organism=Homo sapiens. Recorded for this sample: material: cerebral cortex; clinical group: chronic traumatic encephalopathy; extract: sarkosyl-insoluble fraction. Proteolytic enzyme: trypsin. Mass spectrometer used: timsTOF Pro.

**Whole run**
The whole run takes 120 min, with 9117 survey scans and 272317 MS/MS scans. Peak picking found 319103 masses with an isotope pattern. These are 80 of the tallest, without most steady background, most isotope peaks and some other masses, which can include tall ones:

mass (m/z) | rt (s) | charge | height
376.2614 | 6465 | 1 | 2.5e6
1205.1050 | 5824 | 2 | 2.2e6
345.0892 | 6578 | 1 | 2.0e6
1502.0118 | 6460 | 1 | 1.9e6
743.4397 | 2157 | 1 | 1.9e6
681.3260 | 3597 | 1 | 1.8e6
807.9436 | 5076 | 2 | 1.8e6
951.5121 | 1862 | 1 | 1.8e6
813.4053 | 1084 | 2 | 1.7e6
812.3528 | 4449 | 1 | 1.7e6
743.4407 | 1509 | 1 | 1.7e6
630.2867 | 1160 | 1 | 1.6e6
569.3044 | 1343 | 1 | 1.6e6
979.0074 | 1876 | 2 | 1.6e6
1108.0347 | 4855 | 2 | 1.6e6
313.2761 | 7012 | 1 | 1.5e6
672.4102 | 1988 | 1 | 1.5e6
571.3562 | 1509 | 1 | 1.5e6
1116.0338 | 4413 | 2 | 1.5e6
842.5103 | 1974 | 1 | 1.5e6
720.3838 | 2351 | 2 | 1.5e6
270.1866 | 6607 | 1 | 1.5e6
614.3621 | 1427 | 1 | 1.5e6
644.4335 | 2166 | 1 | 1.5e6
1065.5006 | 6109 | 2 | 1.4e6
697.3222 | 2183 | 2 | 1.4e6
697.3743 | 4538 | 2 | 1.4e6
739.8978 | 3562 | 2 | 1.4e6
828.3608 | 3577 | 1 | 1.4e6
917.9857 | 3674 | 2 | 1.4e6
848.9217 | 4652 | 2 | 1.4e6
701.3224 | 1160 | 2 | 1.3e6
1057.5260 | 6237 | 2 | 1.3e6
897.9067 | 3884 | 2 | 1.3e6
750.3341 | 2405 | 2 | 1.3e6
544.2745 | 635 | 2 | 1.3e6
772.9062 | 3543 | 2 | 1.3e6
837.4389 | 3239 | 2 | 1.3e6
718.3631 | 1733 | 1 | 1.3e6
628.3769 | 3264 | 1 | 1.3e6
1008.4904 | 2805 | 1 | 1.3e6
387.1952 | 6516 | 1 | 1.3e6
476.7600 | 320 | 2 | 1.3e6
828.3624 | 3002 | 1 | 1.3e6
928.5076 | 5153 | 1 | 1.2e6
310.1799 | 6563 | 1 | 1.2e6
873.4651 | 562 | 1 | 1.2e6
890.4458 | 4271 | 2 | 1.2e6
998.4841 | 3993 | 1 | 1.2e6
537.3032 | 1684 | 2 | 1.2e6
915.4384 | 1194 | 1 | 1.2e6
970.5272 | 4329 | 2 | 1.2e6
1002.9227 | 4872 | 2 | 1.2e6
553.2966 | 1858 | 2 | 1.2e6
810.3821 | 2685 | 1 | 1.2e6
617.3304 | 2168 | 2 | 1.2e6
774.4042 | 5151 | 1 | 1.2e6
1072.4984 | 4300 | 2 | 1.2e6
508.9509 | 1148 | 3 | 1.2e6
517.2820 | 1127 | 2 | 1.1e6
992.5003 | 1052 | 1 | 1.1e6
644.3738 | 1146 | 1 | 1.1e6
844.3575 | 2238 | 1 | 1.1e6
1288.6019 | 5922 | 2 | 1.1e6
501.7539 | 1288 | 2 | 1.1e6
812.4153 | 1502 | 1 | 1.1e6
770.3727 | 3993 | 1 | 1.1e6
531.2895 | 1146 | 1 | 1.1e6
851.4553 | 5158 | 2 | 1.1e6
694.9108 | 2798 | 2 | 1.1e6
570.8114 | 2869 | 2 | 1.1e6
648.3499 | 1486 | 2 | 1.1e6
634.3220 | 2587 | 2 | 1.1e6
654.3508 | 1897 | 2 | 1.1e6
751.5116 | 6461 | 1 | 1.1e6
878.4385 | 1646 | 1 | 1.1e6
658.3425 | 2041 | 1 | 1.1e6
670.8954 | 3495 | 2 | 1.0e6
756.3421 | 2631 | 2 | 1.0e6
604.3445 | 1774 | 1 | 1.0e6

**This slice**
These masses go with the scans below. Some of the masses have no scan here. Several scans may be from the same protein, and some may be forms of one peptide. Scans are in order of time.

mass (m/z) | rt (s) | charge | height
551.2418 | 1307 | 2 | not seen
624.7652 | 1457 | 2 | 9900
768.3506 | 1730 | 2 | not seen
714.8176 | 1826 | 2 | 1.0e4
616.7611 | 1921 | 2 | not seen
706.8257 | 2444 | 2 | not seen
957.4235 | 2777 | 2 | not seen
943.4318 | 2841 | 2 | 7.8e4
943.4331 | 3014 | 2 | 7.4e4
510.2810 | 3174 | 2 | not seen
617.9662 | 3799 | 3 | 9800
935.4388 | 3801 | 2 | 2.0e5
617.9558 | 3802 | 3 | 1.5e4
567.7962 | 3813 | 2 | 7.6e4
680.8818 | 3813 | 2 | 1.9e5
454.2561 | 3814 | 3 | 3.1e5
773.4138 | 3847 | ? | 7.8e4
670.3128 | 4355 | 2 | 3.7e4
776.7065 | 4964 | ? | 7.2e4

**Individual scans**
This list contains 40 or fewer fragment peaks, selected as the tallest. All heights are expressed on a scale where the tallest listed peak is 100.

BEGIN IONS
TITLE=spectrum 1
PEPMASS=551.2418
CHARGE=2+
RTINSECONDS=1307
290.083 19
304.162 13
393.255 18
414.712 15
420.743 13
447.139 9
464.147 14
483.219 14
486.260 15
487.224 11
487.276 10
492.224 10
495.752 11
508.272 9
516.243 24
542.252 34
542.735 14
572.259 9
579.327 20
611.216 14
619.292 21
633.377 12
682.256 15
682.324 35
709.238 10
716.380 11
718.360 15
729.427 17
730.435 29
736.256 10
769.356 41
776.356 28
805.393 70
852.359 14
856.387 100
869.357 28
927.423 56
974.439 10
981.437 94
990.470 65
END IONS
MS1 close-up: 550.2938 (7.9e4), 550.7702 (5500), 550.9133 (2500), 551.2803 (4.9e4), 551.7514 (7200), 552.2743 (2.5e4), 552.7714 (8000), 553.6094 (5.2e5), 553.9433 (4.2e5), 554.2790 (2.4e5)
Best hit: C(+71.04)ASSC(+71.04)DFVK
Conf.: 0.99
Next best: none
Source protein: Lymphocyte antigen 6H (LY6H, O94772)
Ions assigned: [(393.26, "y3"), (464.15, "int SSC(+71.04)D"), (508.27, "y4"), (542.74, "prec-17^2"), (682.32, "y5"), (709.24, "b6"), (769.36, "y6"), (856.39, "y7"), (927.42, "y8")]

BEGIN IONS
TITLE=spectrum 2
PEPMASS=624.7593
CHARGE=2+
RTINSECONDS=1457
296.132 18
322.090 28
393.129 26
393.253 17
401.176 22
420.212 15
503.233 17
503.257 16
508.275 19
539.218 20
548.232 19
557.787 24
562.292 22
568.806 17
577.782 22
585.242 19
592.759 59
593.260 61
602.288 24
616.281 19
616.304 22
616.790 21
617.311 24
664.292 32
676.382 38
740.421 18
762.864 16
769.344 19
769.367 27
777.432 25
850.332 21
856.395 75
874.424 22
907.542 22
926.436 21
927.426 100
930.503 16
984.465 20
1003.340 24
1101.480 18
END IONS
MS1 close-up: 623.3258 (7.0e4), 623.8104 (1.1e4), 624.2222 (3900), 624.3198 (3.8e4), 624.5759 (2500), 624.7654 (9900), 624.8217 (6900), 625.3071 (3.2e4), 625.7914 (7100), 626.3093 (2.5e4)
Relative to scan 1, the neutral mass is about 147.04 Da heavier. Recurring here: scan 1's y3, y4, y6, y7 and y8.
Best hit: M(+15.99)C(+71.04)ASSC(+71.04)DFVK
Conf.: 0.99
Next best: none
Source protein: Lymphocyte antigen 6H (LY6H, O94772)
Ions assigned: [(322.09, "b2"), (393.13, "b3"), (393.25, "y3"), (508.28, "y4"), (592.76, "prec-64^2"), (593.26, "prec-64^2 M+1"), (769.37, "y6"), (856.40, "y7"), (927.43, "y8"), (1003.34, "b8"), (1101.48, "y9")]

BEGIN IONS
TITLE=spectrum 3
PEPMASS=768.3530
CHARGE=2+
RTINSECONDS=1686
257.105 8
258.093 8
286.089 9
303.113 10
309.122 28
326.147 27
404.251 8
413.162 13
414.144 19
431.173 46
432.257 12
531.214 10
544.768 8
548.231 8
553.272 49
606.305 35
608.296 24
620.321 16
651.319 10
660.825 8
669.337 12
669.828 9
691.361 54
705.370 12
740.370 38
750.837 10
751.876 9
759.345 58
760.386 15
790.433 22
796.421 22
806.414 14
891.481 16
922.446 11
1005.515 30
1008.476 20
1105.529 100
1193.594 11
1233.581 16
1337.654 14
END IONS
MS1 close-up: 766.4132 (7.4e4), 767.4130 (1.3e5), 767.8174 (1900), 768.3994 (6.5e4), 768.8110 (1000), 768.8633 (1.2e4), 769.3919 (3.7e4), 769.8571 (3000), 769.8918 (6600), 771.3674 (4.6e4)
Best hit: QC(+71.04)QPSDTVC(+71.04)ASVR
Conf.: 0.99
Next best: none
Source protein: Lymphocyte antigen 6H (LY6H, O94772)
Ions assigned: [(286.09, "b2-17"), (303.11, "b2"), (413.16, "b3-18"), (414.14, "b3-17"), (431.17, "b3"), (432.26, "y4"), (553.27, "y10^2"), (606.31, "y5"), (608.30, "y11-18^2"), (705.37, "y6"), (759.35, "prec-18^2"), (806.41, "y7"), (1008.48, "y9"), (1105.53, "y10"), (1233.58, "y11")]

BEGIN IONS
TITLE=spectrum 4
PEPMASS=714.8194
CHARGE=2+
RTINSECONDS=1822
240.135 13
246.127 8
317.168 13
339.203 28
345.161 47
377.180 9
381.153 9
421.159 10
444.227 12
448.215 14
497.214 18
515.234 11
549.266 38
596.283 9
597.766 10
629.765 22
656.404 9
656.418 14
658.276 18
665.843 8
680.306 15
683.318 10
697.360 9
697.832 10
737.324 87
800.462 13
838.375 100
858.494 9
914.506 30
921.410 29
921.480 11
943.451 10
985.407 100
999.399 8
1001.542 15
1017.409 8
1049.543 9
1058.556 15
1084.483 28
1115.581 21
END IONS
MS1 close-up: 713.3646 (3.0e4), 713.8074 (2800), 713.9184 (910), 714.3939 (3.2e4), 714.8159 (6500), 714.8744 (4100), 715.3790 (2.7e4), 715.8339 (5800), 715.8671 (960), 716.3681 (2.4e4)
Best hit: IGC(+71.04)VM(+15.99)TGMTADSR
Conf.: 0.99
Next best: none
Source protein: Proteasome subunit alpha type-6 (PSMA6, P60900)
Ions assigned: [(317.17, "a3"), (345.16, "b3"), (377.18, "y3"), (421.16, "int C(+71.04)VM(+15.99)"), (444.23, "b4"), (448.22, "y4"), (549.27, "y5"), (597.77, "y11-64^2"), (629.77, "y11^2"), (658.28, "y12^2"), (680.31, "y6"), (737.32, "y7"), (838.38, "y8"), (921.41, "y9-64"), (985.41, "y9"), (1084.48, "y10")]

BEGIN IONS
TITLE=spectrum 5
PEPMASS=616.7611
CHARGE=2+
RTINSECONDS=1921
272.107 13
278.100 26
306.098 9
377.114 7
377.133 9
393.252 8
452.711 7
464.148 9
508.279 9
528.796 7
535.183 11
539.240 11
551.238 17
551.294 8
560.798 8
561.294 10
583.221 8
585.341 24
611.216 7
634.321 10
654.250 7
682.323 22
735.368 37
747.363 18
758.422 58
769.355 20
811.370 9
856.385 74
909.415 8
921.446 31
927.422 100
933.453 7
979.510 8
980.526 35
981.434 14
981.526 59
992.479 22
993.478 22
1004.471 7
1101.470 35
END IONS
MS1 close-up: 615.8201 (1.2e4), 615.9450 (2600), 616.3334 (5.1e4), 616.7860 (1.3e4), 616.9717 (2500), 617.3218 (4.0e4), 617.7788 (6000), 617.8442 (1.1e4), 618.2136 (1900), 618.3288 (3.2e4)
Against scan 2, this peptide measures about 16.00 Da lighter. The peaks in common include scan 2's y3, y4, y6, y7, y8 and y9. Shifted by that mass: that scan's b2 to 306.10, b3 to 377.13.
Best hit: MC(+71.04)ASSC(+71.04)DFVK
Conf.: 0.99
Next best: none
Source protein: Lymphocyte antigen 6H (LY6H, O94772)
Ions assigned: [(278.10, "a2"), (306.10, "b2"), (377.11, "int SC(+71.04)D"), (377.13, "b3"), (393.25, "y3"), (464.15, "int SSC(+71.04)D"), (508.28, "y4"), (551.24, "y9^2"), (682.32, "y5"), (769.36, "y6"), (856.39, "y7"), (909.42, "y8-18"), (927.42, "y8"), (1101.47, "y9")]

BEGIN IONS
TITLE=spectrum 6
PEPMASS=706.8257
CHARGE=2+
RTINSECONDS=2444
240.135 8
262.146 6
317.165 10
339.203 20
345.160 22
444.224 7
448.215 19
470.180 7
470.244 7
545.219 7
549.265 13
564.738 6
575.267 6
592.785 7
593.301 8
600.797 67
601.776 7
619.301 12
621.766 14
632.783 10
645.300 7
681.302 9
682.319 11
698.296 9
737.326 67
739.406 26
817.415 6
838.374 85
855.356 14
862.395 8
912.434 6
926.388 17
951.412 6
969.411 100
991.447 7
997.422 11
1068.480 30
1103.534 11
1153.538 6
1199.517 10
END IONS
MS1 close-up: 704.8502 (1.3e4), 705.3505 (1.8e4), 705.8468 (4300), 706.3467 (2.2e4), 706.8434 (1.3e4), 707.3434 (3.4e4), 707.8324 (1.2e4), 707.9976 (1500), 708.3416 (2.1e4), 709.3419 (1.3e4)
Compared with scan 4, the neutral mass is about 15.99 Da lighter. Shared peaks include that scan's b3, b4, y4, y5, y7 and y8. Moved by the same mass, divided by the ion's charge: that scan's y9 to 969.41, y10 to 1068.48, y11^2 to 621.77.
Best hit: IGC(+71.04)VMTGMTADSR
Conf.: 0.99
Next best: none
Source protein: Proteasome subunit alpha type-6 (PSMA6, P60900)
Ions assigned: [(262.15, "y2"), (317.17, "a3"), (345.16, "b3"), (444.22, "b4"), (448.22, "y4"), (549.27, "y5"), (575.27, "b5"), (621.77, "y11^2"), (698.30, "prec-17^2"), (737.33, "y7"), (838.37, "y8"), (951.41, "y9-18"), (969.41, "y9"), (1068.48, "y10")]

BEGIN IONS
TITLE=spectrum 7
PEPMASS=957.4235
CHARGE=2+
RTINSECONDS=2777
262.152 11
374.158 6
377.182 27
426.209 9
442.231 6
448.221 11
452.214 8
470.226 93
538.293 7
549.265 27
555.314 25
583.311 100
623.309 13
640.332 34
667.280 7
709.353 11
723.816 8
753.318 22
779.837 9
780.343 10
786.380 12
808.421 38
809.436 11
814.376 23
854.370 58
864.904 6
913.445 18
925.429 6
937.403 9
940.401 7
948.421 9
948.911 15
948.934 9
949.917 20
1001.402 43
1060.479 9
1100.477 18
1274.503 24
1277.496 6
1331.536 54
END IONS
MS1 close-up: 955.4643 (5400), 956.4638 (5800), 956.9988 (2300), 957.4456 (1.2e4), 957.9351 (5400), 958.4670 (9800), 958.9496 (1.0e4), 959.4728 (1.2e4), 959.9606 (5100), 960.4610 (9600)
Best hit: (+27.99)-ITENIGC(+71.04)VMTGM(+15.99)TADSR
Conf.: 0.35
Next best: something else (0.65)
Source protein: Proteasome subunit alpha type-6 (PSMA6, P60900), if the peptide is right
Ions assigned: [(262.15, "y2"), (377.18, "y3"), (448.22, "y4"), (549.27, "y5"), (753.32, "y7"), (854.37, "y8"), (925.43, "prec-64^2"), (948.42, "prec-18^2"), (948.91, "prec-17^2"), (1060.48, "b9")]

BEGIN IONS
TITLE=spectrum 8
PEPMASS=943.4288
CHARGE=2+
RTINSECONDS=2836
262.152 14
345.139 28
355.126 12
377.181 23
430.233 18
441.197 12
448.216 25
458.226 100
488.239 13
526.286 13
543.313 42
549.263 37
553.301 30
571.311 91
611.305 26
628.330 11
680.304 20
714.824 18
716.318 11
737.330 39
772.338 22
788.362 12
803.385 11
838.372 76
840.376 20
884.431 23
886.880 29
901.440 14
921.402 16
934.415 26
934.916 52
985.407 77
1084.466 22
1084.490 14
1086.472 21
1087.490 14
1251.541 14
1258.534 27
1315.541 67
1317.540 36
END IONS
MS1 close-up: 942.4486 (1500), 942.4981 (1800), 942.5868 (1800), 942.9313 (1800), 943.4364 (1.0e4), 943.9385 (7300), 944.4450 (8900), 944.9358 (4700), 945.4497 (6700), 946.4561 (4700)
Compared with scan 4, the neutral mass is about 457.22 Da heavier. Recurring here: scan 4's y3, y4, y5, y6, y7, y8, y9 and y10. Moved by the same mass, divided by the ion's charge: that scan's b4 to 901.44 (b8 here), y12^2 to 886.88 (y16^2 here).
Best hit: ITENIGC(+71.04)VM(+15.99)TGMTADSR
Conf.: 0.99
Next best: none
Source protein: Proteasome subunit alpha type-6 (PSMA6, P60900)
Ions assigned: [(262.15, "y2"), (345.14, "int TEN"), (377.18, "y3"), (430.23, "a4"), (441.20, "b4-17"), (448.22, "y4"), (458.23, "b4"), (543.31, "a5"), (549.26, "y5"), (553.30, "b5-18"), (571.31, "b5"), (611.31, "b6-17"), (628.33, "b6"), (680.30, "y6"), (714.82, "y13^2"), (737.33, "y7"), (838.37, "y8"), (884.43, "b8-17"), (886.88, "y16^2"), (901.44, "b8"), (934.42, "prec-18^2"), (934.92, "prec-17^2"), (985.41, "y9"), (1084.47, "y10"), (1251.54, "y12-64"), (1258.53, "y11"), (1315.54, "y12")]

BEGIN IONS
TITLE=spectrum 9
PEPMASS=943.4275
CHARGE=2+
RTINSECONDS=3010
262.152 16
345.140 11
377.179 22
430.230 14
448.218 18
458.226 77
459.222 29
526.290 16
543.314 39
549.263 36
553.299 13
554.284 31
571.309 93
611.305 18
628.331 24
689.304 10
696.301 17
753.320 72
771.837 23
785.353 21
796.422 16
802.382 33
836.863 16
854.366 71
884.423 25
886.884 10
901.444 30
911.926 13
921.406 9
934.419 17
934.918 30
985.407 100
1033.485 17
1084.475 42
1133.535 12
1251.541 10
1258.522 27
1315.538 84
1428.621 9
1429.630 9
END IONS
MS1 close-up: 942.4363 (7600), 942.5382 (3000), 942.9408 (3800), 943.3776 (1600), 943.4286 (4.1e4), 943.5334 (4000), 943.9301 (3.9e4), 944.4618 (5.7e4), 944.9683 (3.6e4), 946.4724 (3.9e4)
The same precursor as scan 8, but 3 min later. A modification may sit on another residue here, which would move the fragments between the two sites. Recurring here: that scan's y3, y4, y5, y9, y10, y11, y12 and y16^2.
Best hit: ITENIGC(+71.04)VMTGM(+15.99)TADSR
Conf.: 0.99
Next best: none
Source protein: Proteasome subunit alpha type-6 (PSMA6, P60900)
Ions assigned: [(262.15, "y2"), (345.14, "int TEN"), (377.18, "y3"), (430.23, "a4"), (448.22, "y4"), (458.23, "b4"), (543.31, "a5"), (549.26, "y5"), (553.30, "b5-18"), (554.28, "b5-17"), (571.31, "b5"), (611.31, "b6-17"), (628.33, "b6"), (696.30, "y6"), (753.32, "y7"), (771.84, "y14^2"), (785.35, "b7-17"), (802.38, "b7"), (854.37, "y8"), (884.42, "b8-17"), (886.88, "y16^2"), (901.44, "b8"), (921.41, "y9-64"), (934.42, "prec-18^2"), (934.92, "prec-17^2"), (985.41, "y9"), (1084.48, "y10"), (1133.54, "b10"), (1251.54, "y12-64"), (1258.52, "y11"), (1315.54, "y12"), (1428.62, "y13"), (1429.63, "y13 M+1")]

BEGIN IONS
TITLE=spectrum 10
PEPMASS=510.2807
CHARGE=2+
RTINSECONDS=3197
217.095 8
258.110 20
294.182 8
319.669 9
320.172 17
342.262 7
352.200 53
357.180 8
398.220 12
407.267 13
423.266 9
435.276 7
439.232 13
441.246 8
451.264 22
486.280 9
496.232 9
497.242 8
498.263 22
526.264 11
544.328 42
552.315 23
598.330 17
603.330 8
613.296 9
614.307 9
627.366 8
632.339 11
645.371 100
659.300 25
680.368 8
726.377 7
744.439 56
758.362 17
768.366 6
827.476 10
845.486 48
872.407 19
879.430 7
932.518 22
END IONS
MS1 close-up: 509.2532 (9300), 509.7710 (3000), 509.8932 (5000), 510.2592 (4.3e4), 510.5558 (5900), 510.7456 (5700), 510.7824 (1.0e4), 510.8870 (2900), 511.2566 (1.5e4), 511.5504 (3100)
Best hit: SSTVTHLFK
Conf.: 0.99
Next best: none
Source protein: Proteasome subunit alpha type-6 (PSMA6, P60900)
Ions assigned: [(258.11, "b3-18"), (294.18, "y2"), (352.20, "int THL"), (357.18, "b4-18"), (398.22, "int HLF"), (407.27, "y3"), (439.23, "int TVTH"), (451.26, "int VTHL"), (544.33, "y4"), (613.30, "b6"), (627.37, "y5-18"), (645.37, "y5"), (726.38, "b7"), (744.44, "y6"), (827.48, "y7-18"), (845.49, "y7"), (932.52, "y8")]

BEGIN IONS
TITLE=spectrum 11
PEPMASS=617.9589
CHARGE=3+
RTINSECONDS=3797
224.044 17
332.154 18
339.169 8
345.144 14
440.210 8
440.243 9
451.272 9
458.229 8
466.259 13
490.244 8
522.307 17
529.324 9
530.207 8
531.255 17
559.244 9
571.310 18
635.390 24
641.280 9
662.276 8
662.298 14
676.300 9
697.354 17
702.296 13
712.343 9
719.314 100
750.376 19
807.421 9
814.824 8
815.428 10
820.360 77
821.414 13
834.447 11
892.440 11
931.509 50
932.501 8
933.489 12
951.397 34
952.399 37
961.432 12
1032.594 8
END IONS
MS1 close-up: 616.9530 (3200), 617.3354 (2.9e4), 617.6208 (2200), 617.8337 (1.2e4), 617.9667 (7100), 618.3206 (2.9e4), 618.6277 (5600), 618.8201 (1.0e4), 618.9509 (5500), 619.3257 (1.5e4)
Best hit: ITENIGC(+71.04)VMTGMT(-18.01)ADSR
Conf.: 0.15
Next best: ITENIGC(+71.04)VMTGMTADS(-18.01)R (0.10); ITENIGC(+71.04)VMTGMTAD(-18.01)SR (0.10); something else (0.65)
Positional isomers that this scan does not fully resolve.
Source protein: Proteasome subunit alpha type-6 (PSMA6, P60900), if the peptide is right
Ions assigned for the leading candidate: [(345.14, "int TEN"), (440.21, "b4-18"), (458.23, "b4"), (531.26, "y5"), (571.31, "b5"), (641.28, "y12^2"), (662.30, "y6"), (702.30, "y7-17"), (719.31, "y7"), (820.36, "y8"), (951.40, "y9"), (952.40, "y9 M+1")]

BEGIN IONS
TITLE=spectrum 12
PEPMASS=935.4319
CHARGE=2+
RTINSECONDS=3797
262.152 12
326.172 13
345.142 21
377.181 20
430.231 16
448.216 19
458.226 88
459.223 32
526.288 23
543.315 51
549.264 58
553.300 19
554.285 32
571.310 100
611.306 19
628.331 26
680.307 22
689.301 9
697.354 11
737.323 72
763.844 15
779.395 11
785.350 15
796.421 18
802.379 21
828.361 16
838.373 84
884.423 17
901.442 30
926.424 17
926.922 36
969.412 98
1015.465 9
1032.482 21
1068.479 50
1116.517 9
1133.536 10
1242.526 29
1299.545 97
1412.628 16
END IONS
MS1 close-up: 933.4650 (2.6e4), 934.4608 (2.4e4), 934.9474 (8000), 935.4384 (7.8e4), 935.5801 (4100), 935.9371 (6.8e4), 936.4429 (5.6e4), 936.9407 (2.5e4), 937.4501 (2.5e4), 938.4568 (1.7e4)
Relative to scan 9, the neutral mass is about 15.99 Da lighter. Recurring here: that scan's b6, b7, b8, b10, y2, y3, y4 and y5. Moved by the same mass: that scan's y6 to 680.31, y7 to 737.32, y8 to 838.37, y9 to 969.41, y10 to 1068.48.
Best hit: ITENIGC(+71.04)VMTGMTADSR
Conf.: 0.99
Next best: none
Source protein: Proteasome subunit alpha type-6 (PSMA6, P60900)
Ions assigned: [(262.15, "y2"), (326.17, "b3-18"), (345.14, "int TEN"), (377.18, "y3"), (430.23, "a4"), (448.22, "y4"), (458.23, "b4"), (543.32, "a5"), (549.26, "y5"), (553.30, "b5-18"), (554.29, "b5-17"), (571.31, "b5"), (611.31, "b6-17"), (628.33, "b6"), (680.31, "y6"), (737.32, "y7"), (763.84, "y14^2"), (785.35, "b7-17"), (802.38, "b7"), (828.36, "y15^2"), (838.37, "y8"), (884.42, "b8-17"), (901.44, "b8"), (926.42, "prec-18^2"), (926.92, "prec-17^2"), (969.41, "y9"), (1015.47, "b9-17"), (1032.48, "b9"), (1068.48, "y10"), (1116.52, "b10-17"), (1133.54, "b10"), (1242.53, "y11"), (1299.55, "y12"), (1412.63, "y13")]

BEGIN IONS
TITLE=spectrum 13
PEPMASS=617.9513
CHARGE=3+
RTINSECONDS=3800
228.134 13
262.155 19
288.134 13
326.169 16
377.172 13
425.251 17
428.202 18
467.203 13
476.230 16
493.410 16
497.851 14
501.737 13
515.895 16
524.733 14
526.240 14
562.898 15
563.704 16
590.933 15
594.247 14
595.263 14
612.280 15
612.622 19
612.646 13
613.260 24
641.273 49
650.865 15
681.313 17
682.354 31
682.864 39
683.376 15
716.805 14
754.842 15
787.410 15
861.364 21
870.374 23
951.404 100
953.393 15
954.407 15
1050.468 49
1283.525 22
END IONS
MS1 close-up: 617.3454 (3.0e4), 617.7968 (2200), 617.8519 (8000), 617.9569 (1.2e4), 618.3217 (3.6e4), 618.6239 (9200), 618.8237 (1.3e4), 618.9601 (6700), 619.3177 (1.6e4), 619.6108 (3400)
Best hit: ITENIGC(+71.04)VMTGMT(-18.01)ADSR
Conf.: 0.15
Next best: ITENIGC(+71.04)VMT(-18.01)GMTADSR (0.15); something else (0.70)
Positional isomers that this scan does not fully resolve.
Source protein: Proteasome subunit alpha type-6 (PSMA6, P60900), if the peptide is right
Ions assigned for the leading candidate: [(262.16, "y2"), (326.17, "b3-18"), (377.17, "y3"), (467.20, "y9-18^2"), (612.28, "prec-17^3"), (641.27, "y12^2"), (754.84, "y14^2"), (861.36, "y16-17^2"), (951.40, "y9"), (1050.47, "y10")]

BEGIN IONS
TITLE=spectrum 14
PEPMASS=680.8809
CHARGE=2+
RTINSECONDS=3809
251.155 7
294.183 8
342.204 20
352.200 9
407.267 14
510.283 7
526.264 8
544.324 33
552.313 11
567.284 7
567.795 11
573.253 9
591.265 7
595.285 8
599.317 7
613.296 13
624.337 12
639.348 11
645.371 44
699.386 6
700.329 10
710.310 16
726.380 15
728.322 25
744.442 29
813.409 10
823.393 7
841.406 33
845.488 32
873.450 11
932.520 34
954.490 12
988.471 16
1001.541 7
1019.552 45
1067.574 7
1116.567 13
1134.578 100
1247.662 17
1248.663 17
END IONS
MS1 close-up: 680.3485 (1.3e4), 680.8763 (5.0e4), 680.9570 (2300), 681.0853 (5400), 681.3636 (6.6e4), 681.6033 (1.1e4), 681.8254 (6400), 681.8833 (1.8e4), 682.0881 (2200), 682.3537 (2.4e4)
Relative to scan 10, this peptide measures about 341.20 Da heavier. Shared peaks include that scan's y2, y3, y4, y5, y6, y7 and y8. Moved by the same mass: that scan's b6 to 954.49 (b9 here), b7 to 1067.57 (b10 here).
Best hit: LLDSSTVTHLFK
Conf.: 0.99
Next best: none
Source protein: Proteasome subunit alpha type-6 (PSMA6, P60900)
Ions assigned: [(294.18, "y2"), (342.20, "b3"), (352.20, "int THL"), (407.27, "y3"), (510.28, "y9^2"), (544.32, "y4"), (567.80, "y10^2"), (624.34, "y11^2"), (645.37, "y5"), (744.44, "y6"), (845.49, "y7"), (932.52, "y8"), (954.49, "b9"), (1001.54, "y9-18"), (1019.55, "y9"), (1067.57, "b10"), (1116.57, "y10-18"), (1134.58, "y10"), (1247.66, "y11"), (1248.66, "y11 M+1")]

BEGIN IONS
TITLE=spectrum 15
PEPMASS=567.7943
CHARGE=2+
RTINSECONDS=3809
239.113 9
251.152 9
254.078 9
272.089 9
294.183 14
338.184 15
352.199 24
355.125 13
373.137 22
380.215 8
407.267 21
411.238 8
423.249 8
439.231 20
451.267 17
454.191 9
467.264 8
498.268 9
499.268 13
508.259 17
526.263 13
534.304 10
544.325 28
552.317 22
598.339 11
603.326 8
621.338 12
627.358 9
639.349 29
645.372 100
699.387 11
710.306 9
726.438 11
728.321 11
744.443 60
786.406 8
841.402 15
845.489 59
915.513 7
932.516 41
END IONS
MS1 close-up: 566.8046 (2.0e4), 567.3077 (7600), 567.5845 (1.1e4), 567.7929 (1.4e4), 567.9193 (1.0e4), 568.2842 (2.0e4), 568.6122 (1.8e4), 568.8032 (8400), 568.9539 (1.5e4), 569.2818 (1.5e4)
Compared with scan 10, the neutral mass is about 115.03 Da heavier. Shared peaks include that scan's y2, y3, y4, y5, y6, y7 and y8. Shifted by that mass: that scan's b6 to 728.32 (b7 here), b7 to 841.40 (b8 here).
Best hit: DSSTVTHLFK
Conf.: 0.99
Next best: none
Source protein: Proteasome subunit alpha type-6 (PSMA6, P60900)
Ions assigned: [(239.11, "int TH"), (251.15, "int HL"), (272.09, "b3-18"), (294.18, "y2"), (338.18, "int VTH"), (352.20, "int THL"), (373.14, "b4-18"), (407.27, "y3"), (423.25, "y7^2"), (439.23, "int TVTH"), (451.27, "int VTHL"), (499.27, "int THLF"), (544.33, "y4"), (627.36, "y5-18"), (645.37, "y5"), (710.31, "b7-18"), (726.44, "y6-18"), (728.32, "b7"), (744.44, "y6"), (841.40, "b8"), (845.49, "y7"), (932.52, "y8")]

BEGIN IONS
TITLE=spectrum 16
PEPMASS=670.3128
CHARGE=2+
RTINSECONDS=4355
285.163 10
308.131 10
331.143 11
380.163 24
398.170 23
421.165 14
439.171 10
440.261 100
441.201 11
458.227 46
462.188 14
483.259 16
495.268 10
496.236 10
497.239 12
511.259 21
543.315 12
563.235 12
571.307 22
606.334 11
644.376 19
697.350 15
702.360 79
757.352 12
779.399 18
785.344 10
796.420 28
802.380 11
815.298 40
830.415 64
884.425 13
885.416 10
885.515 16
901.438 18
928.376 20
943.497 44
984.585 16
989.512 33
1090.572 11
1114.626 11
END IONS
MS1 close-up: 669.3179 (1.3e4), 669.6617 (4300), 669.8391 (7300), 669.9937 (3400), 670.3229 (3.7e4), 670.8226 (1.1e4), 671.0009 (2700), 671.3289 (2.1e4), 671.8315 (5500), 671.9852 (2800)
Relative to scan 12, this peptide measures about 530.24 Da lighter. Recurring here: scan 12's b4, b5, b7 and b8. Shifted by that mass: that scan's y8 to 308.13 (y3 here), y9 to 439.17 (y4 here).
Best hit: ITENIGC(+71.04)VMTGM
Conf.: 0.85
Next best: something else (0.15)
Source protein: Proteasome subunit alpha type-6 (PSMA6, P60900)
Ions assigned: [(308.13, "y3"), (421.17, "y4-18"), (439.17, "y4"), (441.20, "b4-17"), (458.23, "b4"), (543.32, "a5"), (571.31, "b5"), (785.34, "b7-17"), (802.38, "b7"), (884.43, "b8-17"), (901.44, "b8")]

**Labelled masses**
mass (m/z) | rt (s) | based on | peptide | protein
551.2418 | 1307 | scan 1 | C(+71.04)ASSC(+71.04)DFVK | LY6H
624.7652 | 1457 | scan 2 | M(+15.99)C(+71.04)ASSC(+71.04)DFVK | LY6H
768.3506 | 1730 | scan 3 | QC(+71.04)QPSDTVC(+71.04)ASVR | LY6H
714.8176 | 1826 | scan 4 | IGC(+71.04)VM(+15.99)TGMTADSR | PSMA6
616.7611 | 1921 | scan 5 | MC(+71.04)ASSC(+71.04)DFVK | LY6H
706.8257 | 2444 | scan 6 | IGC(+71.04)VMTGMTADSR | PSMA6
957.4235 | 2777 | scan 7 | (+27.99)-ITENIGC(+71.04)VMTGM(+15.99)TADSR (only a guess) | PSMA6, if the peptide is right
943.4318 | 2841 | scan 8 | ITENIGC(+71.04)VM(+15.99)TGMTADSR | PSMA6
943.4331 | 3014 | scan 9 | ITENIGC(+71.04)VMTGM(+15.99)TADSR | PSMA6
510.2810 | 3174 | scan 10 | SSTVTHLFK | PSMA6
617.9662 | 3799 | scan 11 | ITENIGC(+71.04)VMTGMT(-18.01)ADSR (only a guess) | PSMA6, if the peptide is right
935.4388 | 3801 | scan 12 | ITENIGC(+71.04)VMTGMTADSR | PSMA6
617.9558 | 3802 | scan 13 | ITENIGC(+71.04)VMTGMT(-18.01)ADSR (only a guess) | PSMA6, if the peptide is right
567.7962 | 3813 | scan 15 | DSSTVTHLFK | PSMA6
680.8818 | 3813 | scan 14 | LLDSSTVTHLFK | PSMA6
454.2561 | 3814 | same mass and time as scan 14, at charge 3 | LLDSSTVTHLFK | PSMA6
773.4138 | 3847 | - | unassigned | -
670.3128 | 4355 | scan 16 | ITENIGC(+71.04)VMTGM | PSMA6
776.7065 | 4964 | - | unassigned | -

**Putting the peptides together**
- Scans 1, 2, 3 and 5: 3 peptides of Lymphocyte antigen 6H (LY6H, O94772). These scans cover residues 44-56 and 72-81 of its 140 residues.
- Scans 4, 6, 8, 9, 10, 12, 14, 15 and 16: 6 peptides of Proteasome subunit alpha type-6 (PSMA6, P60900). These scans cover residues 60-88 of its 246 residues. Scans 7, 11 and 13 may belong here too.